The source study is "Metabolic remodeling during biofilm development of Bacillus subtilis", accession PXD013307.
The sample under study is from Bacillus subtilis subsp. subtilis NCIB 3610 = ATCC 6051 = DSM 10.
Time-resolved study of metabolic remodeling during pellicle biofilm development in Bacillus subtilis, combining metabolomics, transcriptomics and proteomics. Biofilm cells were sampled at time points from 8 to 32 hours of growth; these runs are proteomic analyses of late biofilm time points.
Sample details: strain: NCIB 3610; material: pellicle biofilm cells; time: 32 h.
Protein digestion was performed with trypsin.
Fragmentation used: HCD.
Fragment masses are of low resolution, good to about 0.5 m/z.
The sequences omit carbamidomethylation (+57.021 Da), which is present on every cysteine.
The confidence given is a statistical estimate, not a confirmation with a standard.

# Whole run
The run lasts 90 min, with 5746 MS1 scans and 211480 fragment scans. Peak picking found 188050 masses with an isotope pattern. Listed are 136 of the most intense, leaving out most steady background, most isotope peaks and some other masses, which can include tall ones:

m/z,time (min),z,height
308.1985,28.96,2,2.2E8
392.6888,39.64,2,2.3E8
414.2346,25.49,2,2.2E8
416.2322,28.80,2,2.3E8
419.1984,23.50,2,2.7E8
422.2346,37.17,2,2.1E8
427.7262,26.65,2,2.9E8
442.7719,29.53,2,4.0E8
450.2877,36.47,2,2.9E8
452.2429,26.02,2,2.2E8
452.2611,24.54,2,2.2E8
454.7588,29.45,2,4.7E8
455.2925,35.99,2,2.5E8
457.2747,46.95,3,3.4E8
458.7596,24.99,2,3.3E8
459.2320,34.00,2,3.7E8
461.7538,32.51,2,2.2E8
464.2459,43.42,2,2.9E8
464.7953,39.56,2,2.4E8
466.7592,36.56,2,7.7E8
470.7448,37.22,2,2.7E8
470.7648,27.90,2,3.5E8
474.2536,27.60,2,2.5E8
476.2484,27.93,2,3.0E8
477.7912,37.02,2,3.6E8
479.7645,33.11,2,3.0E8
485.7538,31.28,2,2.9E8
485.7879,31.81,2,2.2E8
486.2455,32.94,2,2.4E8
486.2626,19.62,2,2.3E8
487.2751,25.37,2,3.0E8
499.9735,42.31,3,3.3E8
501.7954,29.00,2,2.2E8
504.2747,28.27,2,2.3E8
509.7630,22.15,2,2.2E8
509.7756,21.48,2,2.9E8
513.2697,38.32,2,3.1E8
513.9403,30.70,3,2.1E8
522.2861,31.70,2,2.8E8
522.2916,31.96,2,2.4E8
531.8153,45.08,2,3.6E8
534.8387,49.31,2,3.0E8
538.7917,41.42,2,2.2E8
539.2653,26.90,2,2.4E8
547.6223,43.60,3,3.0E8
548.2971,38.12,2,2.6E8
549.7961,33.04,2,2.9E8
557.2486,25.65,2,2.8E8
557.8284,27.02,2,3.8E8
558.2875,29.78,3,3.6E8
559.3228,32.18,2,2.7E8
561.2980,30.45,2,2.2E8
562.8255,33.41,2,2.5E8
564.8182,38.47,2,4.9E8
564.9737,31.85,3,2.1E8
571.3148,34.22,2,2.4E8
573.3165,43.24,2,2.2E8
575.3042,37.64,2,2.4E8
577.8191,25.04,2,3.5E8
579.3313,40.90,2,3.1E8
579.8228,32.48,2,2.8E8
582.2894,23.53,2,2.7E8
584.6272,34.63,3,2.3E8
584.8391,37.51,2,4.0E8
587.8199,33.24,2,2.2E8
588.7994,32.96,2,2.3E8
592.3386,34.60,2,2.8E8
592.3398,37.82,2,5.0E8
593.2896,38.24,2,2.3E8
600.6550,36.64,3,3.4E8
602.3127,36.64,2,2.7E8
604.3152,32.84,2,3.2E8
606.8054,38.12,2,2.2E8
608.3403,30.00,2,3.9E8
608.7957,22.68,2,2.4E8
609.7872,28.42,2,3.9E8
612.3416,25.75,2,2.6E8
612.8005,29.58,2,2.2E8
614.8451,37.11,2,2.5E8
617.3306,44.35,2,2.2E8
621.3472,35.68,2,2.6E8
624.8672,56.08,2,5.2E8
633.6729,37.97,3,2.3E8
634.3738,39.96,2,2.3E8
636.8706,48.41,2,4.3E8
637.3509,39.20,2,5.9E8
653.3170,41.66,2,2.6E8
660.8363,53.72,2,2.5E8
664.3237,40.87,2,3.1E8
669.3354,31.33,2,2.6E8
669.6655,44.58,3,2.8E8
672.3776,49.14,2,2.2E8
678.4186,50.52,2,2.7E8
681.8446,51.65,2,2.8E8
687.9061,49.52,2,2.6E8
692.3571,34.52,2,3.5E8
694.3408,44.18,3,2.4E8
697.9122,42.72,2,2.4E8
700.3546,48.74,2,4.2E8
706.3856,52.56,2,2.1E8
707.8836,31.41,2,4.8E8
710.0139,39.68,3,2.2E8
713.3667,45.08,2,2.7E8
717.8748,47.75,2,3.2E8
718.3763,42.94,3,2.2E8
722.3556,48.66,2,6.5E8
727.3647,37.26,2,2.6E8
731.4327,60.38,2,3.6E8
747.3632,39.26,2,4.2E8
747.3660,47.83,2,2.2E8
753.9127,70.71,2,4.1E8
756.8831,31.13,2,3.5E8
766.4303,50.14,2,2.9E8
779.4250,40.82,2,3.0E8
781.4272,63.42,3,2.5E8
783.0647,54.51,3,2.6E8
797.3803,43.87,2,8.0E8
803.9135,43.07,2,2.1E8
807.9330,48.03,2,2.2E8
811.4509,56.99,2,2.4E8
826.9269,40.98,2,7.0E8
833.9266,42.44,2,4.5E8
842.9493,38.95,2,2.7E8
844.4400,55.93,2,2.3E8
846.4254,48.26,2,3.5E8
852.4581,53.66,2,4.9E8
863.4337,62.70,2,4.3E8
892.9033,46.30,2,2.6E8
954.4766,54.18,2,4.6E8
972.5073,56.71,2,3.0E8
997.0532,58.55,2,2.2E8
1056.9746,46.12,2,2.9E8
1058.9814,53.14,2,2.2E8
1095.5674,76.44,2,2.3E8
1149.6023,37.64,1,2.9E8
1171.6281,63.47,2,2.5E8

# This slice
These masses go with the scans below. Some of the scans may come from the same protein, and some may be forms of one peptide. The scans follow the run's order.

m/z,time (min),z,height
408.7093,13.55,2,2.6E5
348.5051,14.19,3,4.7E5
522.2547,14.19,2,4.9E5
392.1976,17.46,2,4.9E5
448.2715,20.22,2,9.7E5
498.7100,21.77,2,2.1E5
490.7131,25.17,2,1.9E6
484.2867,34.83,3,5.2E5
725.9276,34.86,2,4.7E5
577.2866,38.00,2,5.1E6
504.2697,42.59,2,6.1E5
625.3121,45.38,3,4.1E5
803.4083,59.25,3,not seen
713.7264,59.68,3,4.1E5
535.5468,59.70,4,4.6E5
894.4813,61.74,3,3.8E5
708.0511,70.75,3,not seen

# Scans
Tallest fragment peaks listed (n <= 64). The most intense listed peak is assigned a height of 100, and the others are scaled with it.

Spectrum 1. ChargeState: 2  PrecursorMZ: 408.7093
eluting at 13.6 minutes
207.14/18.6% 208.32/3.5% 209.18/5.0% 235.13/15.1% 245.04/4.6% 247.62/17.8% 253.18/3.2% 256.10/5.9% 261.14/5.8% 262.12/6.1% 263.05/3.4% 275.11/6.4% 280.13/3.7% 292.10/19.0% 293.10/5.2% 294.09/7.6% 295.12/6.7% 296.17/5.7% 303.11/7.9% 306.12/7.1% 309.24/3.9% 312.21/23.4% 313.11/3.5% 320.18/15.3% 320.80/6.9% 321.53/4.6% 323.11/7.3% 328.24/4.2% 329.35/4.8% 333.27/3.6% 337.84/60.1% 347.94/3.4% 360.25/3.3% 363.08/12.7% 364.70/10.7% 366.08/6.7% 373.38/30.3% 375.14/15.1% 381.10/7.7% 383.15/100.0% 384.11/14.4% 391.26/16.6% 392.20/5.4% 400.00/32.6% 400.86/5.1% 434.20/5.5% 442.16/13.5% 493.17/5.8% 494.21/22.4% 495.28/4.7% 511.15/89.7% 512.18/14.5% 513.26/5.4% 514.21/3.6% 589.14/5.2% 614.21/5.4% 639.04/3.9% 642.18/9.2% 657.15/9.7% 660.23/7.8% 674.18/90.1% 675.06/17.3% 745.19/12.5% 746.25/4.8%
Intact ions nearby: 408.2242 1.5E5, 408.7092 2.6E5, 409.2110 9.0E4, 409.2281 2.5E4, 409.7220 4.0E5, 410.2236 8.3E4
Marked peaks: y(2) +HR = 312.21 | y(3) +A = 383.15 | y(4) +Q = 511.15 | y(5) +Y = 674.18 | y(5)²⁺ = 337.84 | y(6) +A = 745.19 | y(6)²⁺ = 373.38 | b(3) +AAY = 306.12 | b(4) +Q = 434.20 | b(6) +AH = 642.18 | y(2)-H2O = 294.09 | y(3)-NH3 = 366.08 | y(4)-NH3 = 494.21 | a(6) = 614.21 | parent-H2O²⁺ = 400.00 | y(3) isotope = 384.11 | y(4)-NH3 isotope = 495.28 | y(4) isotope = 512.18 | y(5) isotope = 675.06 | y(6) isotope = 746.25
Best candidate: AAYQAHR
ID confidence: confident, 99%

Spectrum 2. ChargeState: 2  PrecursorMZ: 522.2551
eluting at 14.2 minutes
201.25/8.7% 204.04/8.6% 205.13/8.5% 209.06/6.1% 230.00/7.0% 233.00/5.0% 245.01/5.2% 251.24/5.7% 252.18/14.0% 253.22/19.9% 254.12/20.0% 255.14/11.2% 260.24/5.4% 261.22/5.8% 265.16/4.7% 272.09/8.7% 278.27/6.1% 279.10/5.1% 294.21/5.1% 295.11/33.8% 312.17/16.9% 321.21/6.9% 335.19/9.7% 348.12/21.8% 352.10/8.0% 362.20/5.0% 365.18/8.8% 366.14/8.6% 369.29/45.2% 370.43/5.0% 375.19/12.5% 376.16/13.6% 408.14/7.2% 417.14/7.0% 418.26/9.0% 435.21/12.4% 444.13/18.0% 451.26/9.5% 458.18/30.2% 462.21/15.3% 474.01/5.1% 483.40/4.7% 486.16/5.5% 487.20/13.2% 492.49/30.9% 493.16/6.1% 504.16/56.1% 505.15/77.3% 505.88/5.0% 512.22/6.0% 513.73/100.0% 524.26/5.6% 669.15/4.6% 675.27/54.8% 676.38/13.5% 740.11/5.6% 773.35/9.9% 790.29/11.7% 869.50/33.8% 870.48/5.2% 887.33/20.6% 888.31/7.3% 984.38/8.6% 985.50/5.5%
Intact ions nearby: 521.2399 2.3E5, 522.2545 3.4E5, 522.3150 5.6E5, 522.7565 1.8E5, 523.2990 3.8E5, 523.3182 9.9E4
Marked peaks: y(3) +AER = 375.19 | y(4) +H = 512.22 | y(5) +Y = 675.27 | y(6) +D = 790.29 | y(7) +P = 887.33 | y(7)²⁺ = 444.13 | b(2) +RP = 254.12 | b(3) +D = 369.29 | b(5) +YH = 669.15 | b(5)²⁺ = 335.19 | b(7) +AE = 869.50 | y(6)-NH3 = 773.35 | b(3)-NH3 = 352.10 | b(7)²⁺ or y(7)-H2O²⁺ = 435.21 | b(3) isotope = 370.43 | y(5) isotope = 676.38 | b(7) isotope = 870.48 | y(7) isotope = 888.31
Best candidate: RPDYHAER
ID confidence: confident, 99%

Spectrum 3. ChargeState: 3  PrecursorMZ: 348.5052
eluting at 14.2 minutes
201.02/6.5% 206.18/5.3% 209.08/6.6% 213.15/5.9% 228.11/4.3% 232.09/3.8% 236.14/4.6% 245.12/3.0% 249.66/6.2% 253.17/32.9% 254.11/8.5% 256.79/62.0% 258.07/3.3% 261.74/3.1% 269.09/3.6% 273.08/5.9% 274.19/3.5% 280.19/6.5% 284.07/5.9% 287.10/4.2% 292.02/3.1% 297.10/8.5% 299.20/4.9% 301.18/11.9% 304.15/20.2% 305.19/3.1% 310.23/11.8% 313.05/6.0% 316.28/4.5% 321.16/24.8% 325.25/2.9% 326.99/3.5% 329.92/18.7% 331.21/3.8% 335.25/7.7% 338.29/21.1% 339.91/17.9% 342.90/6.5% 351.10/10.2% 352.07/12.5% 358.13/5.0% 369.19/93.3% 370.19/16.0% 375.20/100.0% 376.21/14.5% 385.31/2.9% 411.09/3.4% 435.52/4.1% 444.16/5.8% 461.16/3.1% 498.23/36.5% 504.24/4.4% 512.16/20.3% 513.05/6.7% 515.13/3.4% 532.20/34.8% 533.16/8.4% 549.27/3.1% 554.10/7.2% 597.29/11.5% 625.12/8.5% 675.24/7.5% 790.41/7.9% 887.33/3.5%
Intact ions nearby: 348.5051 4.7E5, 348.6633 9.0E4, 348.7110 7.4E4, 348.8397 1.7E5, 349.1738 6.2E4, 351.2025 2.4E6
The same neutral mass as scan 2, at another charge and at about the same time. Recurring here: scan 2's b(3), b(5)²⁺, y(3), y(4), y(5), y(6), y(7) and y(7)²⁺.
Marked peaks: y(2) +ER = 304.15 | y(3) +A = 375.20 | y(4) +H = 512.16 | y(4)²⁺ = 256.79 | y(5) +Y = 675.24 | y(5)²⁺ = 338.29 | y(6) +D = 790.41 | y(7) +P = 887.33 | y(7)²⁺ = 444.16 | b(3) +RPD = 369.19 | b(4) +Y = 532.20 | b(5)²⁺ +H = 335.25 | y(2)-NH3 = 287.10 | y(3)-NH3 = 358.13 | b(2)-H2O = 236.14 | b(3)-H2O = 351.10 | b(3)-NH3 = 352.07 | b(3) isotope = 370.19 | y(3) isotope = 376.21 | y(4) isotope = 513.05 | b(4) isotope = 533.16
Best candidate: RPDYHAER
ID confidence: confident, 99%

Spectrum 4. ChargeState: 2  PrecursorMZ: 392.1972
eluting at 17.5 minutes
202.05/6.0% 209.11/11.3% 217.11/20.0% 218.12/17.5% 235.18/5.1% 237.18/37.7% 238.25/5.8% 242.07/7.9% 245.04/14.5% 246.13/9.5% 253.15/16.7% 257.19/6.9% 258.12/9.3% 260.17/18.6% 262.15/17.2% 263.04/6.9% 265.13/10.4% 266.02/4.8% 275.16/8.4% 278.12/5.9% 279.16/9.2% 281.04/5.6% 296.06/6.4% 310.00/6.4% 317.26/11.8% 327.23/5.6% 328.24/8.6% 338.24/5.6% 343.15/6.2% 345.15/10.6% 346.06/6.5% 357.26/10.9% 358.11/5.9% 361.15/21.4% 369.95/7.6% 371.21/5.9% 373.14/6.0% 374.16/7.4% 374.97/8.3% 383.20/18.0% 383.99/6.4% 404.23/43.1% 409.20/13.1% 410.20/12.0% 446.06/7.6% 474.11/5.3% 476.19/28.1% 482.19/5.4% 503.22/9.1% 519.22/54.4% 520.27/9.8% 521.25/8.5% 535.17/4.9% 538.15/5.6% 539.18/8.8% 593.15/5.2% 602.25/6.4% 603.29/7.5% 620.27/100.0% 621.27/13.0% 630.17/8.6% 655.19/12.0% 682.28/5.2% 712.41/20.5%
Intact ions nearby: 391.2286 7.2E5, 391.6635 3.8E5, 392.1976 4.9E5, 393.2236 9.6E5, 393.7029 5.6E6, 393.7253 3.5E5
Marked peaks: y(2) +LK = 260.17 | y(3) +G = 317.26 | y(4) +S = 404.23 | y(5) +D = 519.22 | y(6) +T = 620.27 | b(2) +YT = 265.13 | y(6)-H2O = 602.25 | y(6)-NH3 = 603.29 | a(2) = 237.18 | parent-H2O²⁺ = 383.20 | y(5) isotope = 520.27 | y(6) isotope = 621.27
Best candidate: YTDSGLK
ID confidence: fairly confident, 85%

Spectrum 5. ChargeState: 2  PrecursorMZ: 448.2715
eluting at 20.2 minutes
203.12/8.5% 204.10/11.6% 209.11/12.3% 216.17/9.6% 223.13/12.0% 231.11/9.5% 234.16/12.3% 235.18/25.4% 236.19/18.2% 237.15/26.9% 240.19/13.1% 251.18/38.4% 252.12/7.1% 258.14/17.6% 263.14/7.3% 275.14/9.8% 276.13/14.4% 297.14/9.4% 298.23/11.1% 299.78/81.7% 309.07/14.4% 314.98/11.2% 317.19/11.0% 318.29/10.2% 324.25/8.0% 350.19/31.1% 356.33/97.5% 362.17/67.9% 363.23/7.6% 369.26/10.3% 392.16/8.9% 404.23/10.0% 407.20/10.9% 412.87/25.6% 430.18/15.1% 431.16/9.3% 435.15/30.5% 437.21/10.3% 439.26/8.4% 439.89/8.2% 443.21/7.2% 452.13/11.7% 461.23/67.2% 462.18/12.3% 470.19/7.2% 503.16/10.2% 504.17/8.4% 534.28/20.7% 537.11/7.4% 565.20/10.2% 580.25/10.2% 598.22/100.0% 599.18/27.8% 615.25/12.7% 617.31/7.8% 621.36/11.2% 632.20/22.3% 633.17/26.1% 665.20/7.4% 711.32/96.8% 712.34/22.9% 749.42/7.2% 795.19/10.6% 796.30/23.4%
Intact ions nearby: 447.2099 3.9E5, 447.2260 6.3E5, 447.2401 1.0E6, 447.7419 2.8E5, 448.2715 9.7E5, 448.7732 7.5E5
Marked peaks: y(2) +QK = 275.14 | y(3) +S = 362.17 | y(4) +V = 461.23 | y(4)²⁺ = 231.11 | y(5) +H = 598.22 | y(5)²⁺ = 299.78 | y(6) +I = 711.32 | y(6)²⁺ = 356.33 | y(7)²⁺ +I = 412.87 | b(3) +AII = 298.23 | b(4) +H = 435.15 | b(5) +V = 534.28 | b(6) +S = 621.36 | b(7) +Q = 749.42 | y(4)-H2O = 443.21 | y(5)-H2O = 580.25 | parent-H2O²⁺ = 439.26 | y(3) isotope = 363.23 | y(4) isotope = 462.18 | y(5) isotope = 599.18 | y(6) isotope = 712.34
Best candidate: AIIHVSQK
ID confidence: confident, 99%

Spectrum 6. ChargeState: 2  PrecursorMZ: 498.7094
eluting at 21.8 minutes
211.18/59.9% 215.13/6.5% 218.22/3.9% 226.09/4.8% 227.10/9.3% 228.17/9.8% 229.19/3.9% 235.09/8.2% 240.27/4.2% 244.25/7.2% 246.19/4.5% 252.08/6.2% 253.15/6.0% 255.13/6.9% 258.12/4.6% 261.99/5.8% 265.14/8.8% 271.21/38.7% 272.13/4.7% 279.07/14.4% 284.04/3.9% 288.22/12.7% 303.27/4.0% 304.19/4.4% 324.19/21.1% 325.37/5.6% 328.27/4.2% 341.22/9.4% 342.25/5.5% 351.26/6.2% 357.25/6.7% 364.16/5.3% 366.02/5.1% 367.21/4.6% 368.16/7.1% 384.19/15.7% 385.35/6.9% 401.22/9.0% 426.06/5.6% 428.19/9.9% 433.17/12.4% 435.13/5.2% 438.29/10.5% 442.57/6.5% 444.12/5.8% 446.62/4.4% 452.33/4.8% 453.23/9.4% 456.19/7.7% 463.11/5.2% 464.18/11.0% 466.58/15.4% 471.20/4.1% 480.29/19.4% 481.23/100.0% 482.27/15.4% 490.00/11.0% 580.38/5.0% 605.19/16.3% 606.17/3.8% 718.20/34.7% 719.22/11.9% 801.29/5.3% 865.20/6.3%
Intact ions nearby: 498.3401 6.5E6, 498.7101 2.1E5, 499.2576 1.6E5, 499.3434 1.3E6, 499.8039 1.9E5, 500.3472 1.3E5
Marked peaks: y(2) +ER = 304.19 | y(3) +E = 433.17 | y(5) +GD = 605.19 | y(6) +L = 718.20 | y(7) +M[Oxidation] = 865.20 | b(2) +MM[Oxidation] = 279.07 | a(3) = 364.16 | parent-H2O²⁺ = 490.00 | y(5) isotope = 606.17 | y(6) isotope = 719.22
Best candidate: MM[Oxidation]LGDEER
ID confidence: tentative, 60%
Other possibilities: M[Oxidation]MLGDEER, doubtful, 30%
The site of the modification is ambiguous.

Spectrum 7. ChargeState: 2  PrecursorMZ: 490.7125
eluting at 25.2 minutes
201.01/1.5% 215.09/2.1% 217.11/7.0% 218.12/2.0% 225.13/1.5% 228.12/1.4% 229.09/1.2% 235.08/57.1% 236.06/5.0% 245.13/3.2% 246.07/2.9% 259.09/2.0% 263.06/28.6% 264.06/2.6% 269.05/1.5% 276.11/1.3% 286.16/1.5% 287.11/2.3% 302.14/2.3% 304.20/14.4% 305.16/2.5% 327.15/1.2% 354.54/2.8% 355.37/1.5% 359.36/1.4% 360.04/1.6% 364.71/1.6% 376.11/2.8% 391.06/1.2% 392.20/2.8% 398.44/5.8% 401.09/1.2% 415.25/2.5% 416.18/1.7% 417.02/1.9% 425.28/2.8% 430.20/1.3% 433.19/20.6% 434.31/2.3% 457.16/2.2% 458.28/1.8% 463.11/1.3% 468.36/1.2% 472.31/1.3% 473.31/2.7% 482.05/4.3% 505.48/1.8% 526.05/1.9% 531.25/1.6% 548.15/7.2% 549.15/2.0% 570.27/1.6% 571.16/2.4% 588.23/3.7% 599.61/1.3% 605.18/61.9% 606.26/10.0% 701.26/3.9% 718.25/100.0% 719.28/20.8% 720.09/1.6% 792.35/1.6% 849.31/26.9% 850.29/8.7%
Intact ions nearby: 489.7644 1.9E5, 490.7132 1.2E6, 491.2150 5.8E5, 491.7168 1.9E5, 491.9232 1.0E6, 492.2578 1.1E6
Marked peaks: y(2) +ER = 304.20 | y(3) +E = 433.19 | y(5) +GD = 605.18 | y(6) +L = 718.25 | y(7) +M = 849.31 | y(7)²⁺ = 425.28 | b(2) +MM = 263.06 | b(3) +L = 376.11 | y(2)-NH3 = 287.11 | y(5)-NH3 = 588.23 | y(6)-NH3 = 701.26 | b(2)-H2O = 245.13 | a(2) = 235.08 | y(3) isotope = 434.31 | y(5) isotope = 606.26 | y(6) isotope = 719.28 | y(7) isotope = 850.29
Best candidate: MMLGDEER
ID confidence: confident, 99%

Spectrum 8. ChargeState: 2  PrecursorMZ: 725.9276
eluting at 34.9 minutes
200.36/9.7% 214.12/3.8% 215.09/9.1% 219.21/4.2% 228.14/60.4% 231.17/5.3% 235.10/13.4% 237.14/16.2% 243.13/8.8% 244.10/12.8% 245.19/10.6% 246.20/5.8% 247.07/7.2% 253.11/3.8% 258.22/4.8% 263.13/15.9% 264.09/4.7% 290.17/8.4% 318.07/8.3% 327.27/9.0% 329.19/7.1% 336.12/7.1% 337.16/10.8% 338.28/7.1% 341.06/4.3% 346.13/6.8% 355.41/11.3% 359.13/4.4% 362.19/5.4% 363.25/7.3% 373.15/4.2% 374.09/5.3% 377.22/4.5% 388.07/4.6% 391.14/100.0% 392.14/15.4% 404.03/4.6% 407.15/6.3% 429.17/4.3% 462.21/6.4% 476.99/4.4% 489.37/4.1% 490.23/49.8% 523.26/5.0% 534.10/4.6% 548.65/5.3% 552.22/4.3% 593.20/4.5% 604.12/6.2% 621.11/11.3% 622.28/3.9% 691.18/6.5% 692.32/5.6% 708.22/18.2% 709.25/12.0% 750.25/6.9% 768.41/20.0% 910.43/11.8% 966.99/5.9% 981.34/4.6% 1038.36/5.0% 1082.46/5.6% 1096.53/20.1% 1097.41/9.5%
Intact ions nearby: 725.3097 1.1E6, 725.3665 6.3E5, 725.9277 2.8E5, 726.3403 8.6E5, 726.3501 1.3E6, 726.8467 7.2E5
Marked peaks: y(3) +SQK = 362.19 | y(7) = 768.41 | y(10) +PAC = 1096.53 | b(3) +KII = 355.41 | b(5) +PA = 523.26 | b(7)²⁺ +CP = 391.14 | y(8)-H2O = 910.43 | b(3)-H2O = 337.16 | a(2) = 214.12 | a(3) = 327.27 | y(10) isotope = 1097.41
Best candidate: KIIPACPPVLSQK
ID confidence: fairly confident, 90%

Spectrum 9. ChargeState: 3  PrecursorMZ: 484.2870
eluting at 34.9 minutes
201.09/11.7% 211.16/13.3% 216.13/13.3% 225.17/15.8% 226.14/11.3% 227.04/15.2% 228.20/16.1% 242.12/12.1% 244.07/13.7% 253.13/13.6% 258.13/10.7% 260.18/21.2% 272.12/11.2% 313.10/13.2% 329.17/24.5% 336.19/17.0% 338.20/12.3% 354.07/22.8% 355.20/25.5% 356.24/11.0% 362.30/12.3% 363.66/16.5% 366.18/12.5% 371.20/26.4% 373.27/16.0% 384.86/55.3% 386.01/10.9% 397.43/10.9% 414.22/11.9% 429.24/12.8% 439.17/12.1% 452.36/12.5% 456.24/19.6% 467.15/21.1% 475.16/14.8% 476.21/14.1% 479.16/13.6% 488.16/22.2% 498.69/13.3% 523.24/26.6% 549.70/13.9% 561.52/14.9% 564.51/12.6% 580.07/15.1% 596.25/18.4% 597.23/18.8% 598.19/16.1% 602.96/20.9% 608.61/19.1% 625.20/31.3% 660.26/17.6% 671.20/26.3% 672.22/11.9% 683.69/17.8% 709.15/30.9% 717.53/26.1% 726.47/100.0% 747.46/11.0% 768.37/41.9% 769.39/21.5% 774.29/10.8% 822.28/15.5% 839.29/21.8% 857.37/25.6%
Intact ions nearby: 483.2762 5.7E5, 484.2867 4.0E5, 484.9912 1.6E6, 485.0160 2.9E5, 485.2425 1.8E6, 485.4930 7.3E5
Same neutral mass as scan 8, in a different charge state and at about the same time. Shared peaks include scan 8's b(3), b(5) and y(7).
Marked peaks: y(4) = 475.16 | y(6)²⁺ +PV = 336.19 | y(7) +P = 768.37 | y(7)²⁺ = 384.86 | b(2) +KI = 242.12 | b(3) +I = 355.20 | b(5) +PA = 523.24 | b(8)²⁺ +CPP = 439.17 | b(3)-NH3 = 338.20 | y(7) isotope = 769.39
Best candidate: KIIPACPPVLSQK
ID confidence: confident, 99%

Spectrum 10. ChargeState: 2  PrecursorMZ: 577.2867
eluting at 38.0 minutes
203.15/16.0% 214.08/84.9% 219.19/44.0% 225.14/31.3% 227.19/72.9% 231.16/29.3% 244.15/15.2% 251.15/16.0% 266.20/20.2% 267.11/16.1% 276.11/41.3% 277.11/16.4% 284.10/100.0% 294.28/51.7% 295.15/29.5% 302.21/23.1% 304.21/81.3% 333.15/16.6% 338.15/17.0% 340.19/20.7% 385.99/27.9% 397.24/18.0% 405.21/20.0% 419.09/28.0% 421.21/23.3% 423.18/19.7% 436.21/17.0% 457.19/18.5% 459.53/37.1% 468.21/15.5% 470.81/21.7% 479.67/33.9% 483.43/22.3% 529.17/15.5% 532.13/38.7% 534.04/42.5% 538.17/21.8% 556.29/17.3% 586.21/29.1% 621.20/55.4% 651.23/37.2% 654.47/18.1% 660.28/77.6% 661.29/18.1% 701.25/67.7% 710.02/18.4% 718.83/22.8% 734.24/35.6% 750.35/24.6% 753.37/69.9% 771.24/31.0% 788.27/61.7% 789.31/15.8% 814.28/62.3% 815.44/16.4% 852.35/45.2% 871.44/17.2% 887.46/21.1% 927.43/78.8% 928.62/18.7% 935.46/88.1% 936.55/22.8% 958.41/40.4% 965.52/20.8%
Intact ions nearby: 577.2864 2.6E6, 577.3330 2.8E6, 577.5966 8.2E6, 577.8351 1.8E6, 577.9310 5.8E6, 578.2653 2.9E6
Marked peaks: y(2) +ER = 304.21 | y(3) +D = 419.09 | y(4) +L = 532.13 | y(5) +Q = 660.28 | y(6) +Q = 788.27 | y(7) +F = 935.46 | y(7)²⁺ = 468.21 | b(2) +AF = 219.19 | a(3) = 338.15 | y(5) isotope = 661.29 | y(6) isotope = 789.31 | y(7) isotope = 936.55
Best candidate: AFFQQLDER
ID confidence: confident, 99%

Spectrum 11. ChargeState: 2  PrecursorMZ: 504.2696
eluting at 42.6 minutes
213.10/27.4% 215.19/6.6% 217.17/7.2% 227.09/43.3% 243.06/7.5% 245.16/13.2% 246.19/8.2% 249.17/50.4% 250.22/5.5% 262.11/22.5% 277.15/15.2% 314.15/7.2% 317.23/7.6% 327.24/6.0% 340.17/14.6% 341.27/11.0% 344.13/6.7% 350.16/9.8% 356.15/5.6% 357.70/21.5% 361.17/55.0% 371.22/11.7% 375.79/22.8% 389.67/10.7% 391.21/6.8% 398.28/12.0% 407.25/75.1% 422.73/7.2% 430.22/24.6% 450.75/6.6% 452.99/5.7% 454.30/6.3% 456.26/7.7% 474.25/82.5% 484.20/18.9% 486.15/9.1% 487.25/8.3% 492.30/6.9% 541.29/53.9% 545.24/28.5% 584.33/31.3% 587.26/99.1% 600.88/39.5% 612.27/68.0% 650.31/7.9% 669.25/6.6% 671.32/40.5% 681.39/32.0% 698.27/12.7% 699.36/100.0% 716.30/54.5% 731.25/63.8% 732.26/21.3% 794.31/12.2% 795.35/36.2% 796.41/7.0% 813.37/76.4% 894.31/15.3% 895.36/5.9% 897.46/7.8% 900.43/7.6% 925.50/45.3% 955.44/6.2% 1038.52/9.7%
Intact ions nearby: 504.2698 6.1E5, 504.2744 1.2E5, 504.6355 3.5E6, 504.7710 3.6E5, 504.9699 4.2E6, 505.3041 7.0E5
Marked peaks: y(3) +AAR = 317.23 | y(4) +I = 430.22 | y(5) +D = 545.24 | y(6) +W = 731.25 | y(7) +Y = 894.31 | b(2) +LY = 277.15 | a(2) = 249.17 | y(6) isotope = 732.26 | y(7) isotope = 895.36
Best candidate: LYWDIAAR
ID confidence: fairly confident, 90%

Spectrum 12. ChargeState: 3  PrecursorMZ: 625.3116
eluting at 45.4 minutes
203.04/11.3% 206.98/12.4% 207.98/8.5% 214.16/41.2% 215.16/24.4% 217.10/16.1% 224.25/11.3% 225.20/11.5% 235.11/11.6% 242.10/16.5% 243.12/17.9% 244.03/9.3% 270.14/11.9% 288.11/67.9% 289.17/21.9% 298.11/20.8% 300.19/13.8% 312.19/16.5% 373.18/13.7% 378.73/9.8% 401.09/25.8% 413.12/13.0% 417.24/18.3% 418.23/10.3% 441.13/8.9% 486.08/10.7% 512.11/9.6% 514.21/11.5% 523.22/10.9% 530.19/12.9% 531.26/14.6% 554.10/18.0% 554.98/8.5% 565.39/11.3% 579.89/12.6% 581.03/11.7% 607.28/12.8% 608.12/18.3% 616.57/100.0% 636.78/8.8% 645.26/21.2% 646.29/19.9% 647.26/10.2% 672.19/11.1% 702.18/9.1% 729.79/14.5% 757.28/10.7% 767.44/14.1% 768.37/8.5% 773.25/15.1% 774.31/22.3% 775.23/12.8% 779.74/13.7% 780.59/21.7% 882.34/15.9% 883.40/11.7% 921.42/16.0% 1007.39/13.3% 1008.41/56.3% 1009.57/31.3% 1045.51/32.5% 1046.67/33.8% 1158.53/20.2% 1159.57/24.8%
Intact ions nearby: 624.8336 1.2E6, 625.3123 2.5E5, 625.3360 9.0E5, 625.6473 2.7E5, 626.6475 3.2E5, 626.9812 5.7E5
Marked peaks: y(4) = 565.39 | y(6) +SD = 767.44 | y(7) +D = 882.34 | y(8) +Y = 1045.51 | y(8)²⁺ = 523.22 | y(9) +I = 1158.53 | y(9)²⁺ = 579.89 | y(11)²⁺ +AI = 672.19 | b(2) +DS = 203.04 | b(4) +LT = 417.24 | b(3)-H2O = 298.11 | a(3) = 288.11 | b(5)-H2O or y(8)-H2O²⁺ = 514.21 | y(6) isotope = 768.37
Best candidate: DSLTDAIIYDSDYVRK
ID confidence: confident, 99%

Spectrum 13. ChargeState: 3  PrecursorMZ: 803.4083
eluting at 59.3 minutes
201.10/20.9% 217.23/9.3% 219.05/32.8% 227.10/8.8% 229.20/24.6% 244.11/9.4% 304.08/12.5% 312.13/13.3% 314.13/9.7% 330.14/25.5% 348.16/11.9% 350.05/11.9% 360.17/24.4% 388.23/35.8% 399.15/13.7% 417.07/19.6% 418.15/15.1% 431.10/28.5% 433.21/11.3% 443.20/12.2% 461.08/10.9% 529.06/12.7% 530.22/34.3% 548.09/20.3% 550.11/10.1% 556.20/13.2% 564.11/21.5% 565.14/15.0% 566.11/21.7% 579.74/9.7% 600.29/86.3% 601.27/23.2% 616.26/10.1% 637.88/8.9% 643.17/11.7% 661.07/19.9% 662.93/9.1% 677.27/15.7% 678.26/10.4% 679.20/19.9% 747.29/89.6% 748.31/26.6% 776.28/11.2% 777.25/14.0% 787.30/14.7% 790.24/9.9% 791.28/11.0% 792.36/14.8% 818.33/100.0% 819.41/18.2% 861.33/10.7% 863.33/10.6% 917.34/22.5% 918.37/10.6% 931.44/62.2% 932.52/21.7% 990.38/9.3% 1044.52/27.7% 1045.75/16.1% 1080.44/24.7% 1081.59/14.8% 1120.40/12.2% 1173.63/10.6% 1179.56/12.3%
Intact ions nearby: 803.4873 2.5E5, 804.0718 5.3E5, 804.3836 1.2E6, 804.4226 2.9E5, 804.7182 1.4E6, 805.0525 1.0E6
Marked peaks: y(5) = 548.09 | b(3) +VWF = 433.21 | b(6) +TEL = 776.28 | b(16)²⁺ = 931.44 | y(2)-NH3 = 229.20 | y(5)-H2O = 530.22 | y(8)-H2O = 917.34 | y(3)-H2O or y(7)²⁺ = 388.23 | y(8)-H2O isotope = 918.37
Best candidate: VWFTELLEPGTSICNLAACVK
ID confidence: tentative, 40%
Other possibilities: DTISEGSLLRDSEEVTIQWTK selected as M+1, doubtful, 5%
The evidence is split between these peptides.

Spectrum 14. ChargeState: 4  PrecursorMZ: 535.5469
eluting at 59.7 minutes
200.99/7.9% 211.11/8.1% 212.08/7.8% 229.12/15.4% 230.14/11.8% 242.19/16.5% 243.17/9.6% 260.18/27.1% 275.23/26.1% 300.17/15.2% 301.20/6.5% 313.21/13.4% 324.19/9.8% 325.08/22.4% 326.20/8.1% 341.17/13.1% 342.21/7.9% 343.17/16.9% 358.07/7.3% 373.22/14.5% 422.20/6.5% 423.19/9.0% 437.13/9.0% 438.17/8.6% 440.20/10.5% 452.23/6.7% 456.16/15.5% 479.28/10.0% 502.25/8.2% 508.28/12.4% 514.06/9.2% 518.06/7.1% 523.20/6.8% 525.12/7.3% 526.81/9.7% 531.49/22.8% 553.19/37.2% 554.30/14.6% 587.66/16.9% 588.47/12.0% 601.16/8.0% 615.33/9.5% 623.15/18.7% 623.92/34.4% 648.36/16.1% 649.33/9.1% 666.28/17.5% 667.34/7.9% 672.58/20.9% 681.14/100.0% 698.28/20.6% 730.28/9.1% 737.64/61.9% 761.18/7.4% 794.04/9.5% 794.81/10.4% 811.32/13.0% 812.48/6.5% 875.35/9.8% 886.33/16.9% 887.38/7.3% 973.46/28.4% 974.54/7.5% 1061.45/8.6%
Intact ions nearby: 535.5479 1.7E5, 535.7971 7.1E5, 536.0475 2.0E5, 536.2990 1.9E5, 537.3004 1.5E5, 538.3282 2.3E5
Marked peaks: y(2) +KK = 275.23 | y(6) = 761.18 | y(7) +N = 875.35 | y(8) +W = 1061.45 | y(9)²⁺ +L = 587.66 | y(10)²⁺ +A = 623.15 | y(11)²⁺ +D = 681.14 | y(12)²⁺ +L = 737.64 | y(13)²⁺ +L = 794.04 | b(3) +QTI = 343.17 | b(4) +P = 440.20 | b(5) +I = 553.19 | b(6) +L = 666.28 | b(3)-H2O = 325.08 | b(4)-H2O = 422.20 | b(4)-NH3 = 423.19 | b(6)-H2O = 648.36 | b(5) isotope = 554.30 | b(6) isotope = 667.34
Best candidate: QTIPILLDALWNHSFDKK
ID confidence: confident, 99%

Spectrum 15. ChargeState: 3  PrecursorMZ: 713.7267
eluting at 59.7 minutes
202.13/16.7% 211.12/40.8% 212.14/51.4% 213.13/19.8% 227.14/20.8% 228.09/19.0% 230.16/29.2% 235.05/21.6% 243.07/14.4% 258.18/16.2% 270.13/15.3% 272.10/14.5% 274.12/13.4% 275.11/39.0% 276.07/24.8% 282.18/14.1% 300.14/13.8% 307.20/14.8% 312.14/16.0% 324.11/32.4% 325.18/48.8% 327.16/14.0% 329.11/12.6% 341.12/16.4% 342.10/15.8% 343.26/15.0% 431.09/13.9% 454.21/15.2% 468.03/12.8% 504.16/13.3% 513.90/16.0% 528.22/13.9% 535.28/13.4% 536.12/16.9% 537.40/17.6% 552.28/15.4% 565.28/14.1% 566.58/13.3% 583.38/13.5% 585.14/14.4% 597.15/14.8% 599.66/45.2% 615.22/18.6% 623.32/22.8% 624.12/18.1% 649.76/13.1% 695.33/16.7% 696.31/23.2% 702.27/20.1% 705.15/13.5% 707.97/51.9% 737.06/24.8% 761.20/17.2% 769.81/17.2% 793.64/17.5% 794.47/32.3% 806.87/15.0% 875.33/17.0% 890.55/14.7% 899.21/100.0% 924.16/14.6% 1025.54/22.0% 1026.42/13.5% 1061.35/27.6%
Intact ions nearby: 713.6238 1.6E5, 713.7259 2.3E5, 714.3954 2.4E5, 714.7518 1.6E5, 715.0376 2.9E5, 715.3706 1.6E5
Same neutral mass as scan 14, in a different charge state and at about the same time. Shared peaks include scan 14's y(2), y(6), y(7), y(8) and y(10)²⁺.
Marked peaks: y(2) +KK = 275.11 | y(4) +FD = 537.40 | y(6) +HS = 761.20 | y(7) +N = 875.33 | y(8) +W = 1061.35 | y(10)²⁺ +AL = 623.32 | y(15)²⁺ = 899.21 | y(15)³⁺ = 599.66 | b(2) +QT = 230.16 | b(3)-H2O = 325.18 | b(5)-H2O = 535.28 | a(2) = 202.13 | parent-H2O³⁺ = 707.97
Best candidate: QTIPILLDALWNHSFDKK
ID confidence: confident, 99%

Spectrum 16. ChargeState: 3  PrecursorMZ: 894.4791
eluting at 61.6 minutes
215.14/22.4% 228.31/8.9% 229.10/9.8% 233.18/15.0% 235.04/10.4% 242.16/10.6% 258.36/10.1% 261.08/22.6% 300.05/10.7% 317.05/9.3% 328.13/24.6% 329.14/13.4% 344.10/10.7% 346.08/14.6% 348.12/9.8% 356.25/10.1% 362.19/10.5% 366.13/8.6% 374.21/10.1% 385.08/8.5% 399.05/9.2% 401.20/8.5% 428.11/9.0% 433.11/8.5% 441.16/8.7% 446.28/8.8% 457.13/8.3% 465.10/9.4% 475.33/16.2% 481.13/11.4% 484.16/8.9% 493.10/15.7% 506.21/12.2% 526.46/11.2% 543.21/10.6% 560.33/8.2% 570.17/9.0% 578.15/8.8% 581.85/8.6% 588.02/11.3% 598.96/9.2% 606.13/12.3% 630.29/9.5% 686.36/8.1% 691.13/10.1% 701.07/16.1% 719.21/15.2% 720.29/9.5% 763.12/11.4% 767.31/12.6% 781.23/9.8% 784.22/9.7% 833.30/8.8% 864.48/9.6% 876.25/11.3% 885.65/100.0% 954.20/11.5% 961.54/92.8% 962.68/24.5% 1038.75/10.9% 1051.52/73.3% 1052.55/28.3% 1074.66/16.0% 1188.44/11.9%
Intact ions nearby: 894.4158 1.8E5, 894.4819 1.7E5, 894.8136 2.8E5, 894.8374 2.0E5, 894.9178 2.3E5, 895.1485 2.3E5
Marked peaks: y(5) = 630.29 | y(6) +H = 767.31 | y(7) +P = 864.48 | y(8) +P = 961.54 | y(9) +L = 1074.66 | y(19)²⁺ = 1038.75 | b(2) +MT = 233.18 | b(3) +L = 346.08 | b(4) +F = 493.10 | b(5) +L = 606.13 | b(6) +I = 719.21 | b(8) +GG = 833.30 | b(3)-H2O = 328.13 | y(8) isotope = 962.68
Best candidate: MTLFLIGGSENTETLLPPHLQLEK
ID confidence: fairly confident, 90%

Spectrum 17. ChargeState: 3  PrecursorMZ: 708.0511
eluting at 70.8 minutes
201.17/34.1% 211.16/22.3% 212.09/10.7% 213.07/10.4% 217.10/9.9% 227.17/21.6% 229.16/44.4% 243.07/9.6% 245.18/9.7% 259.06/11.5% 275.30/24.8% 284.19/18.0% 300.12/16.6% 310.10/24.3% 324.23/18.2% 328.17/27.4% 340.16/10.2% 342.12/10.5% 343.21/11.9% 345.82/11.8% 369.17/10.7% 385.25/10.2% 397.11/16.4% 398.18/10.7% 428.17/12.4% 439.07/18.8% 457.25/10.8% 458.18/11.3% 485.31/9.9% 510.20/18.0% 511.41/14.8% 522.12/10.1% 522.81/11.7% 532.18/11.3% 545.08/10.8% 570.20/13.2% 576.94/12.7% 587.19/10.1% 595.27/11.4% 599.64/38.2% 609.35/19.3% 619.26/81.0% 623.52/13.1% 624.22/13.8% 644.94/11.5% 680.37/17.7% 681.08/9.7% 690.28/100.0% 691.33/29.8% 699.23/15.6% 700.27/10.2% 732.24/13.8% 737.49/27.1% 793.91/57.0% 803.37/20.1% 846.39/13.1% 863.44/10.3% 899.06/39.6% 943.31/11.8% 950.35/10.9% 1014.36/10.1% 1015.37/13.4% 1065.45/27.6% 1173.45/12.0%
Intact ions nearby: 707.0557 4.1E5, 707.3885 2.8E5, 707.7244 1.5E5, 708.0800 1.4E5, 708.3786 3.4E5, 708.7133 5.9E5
Relative to scan 15, this peptide measures about 17.03 Da lighter. Recurring here: scan 15's y(2), y(10)²⁺, y(15)²⁺ and y(15)³⁺.
Marked peaks: y(2) +KK = 275.30 | y(10)²⁺ = 623.52 | y(11)²⁺ +D = 681.08 | y(12)²⁺ +L = 737.49 | y(15)²⁺ +PIL = 899.06 | y(15)³⁺ = 599.64 | y(5) or b(11)²⁺ = 624.22 | y(13)²⁺ or b(14)²⁺ = 793.91
Best candidate: [Gln->pyro-Glu]-QTIPILLDALWNHSFDKK
ID confidence: fairly confident, 90%

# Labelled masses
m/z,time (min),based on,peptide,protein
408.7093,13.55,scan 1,AAYQAHR,albF
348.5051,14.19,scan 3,RPDYHAER,albF
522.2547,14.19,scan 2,RPDYHAER,albF
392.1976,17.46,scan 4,YTDSGLK,albF
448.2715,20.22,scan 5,AIIHVSQK,albF
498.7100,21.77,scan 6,MM[Oxidation]LGDEER (site uncertain),albF
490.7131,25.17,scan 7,MMLGDEER,albF
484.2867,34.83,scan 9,KIIPACPPVLSQK,albF
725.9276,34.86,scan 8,KIIPACPPVLSQK,albF
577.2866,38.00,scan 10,AFFQQLDER,albF
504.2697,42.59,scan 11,LYWDIAAR,albF
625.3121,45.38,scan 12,DSLTDAIIYDSDYVRK,albF
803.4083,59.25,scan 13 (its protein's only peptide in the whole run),VWFTELLEPGTSICNLAACVK (only a guess),"fenA, if the peptide is right (rests on one peptide)"
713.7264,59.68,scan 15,QTIPILLDALWNHSFDKK,albF
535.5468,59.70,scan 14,QTIPILLDALWNHSFDKK,albF
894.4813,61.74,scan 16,MTLFLIGGSENTETLLPPHLQLEK,albF
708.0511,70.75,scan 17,[Gln->pyro-Glu]-QTIPILLDALWNHSFDKK,albF

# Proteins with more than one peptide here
- Scans 1, 2, 3, 4, 5, 6, 7, 8, 9, 10, 11, 12, 14, 15, 16 and 17: 11 peptides of Putative zinc protease AlbF (albF, P71006). These scans cover residues 5-13, 18-24, 113-130, 193-252, 276-283, 356-371 and 414-421 of its 426 residues.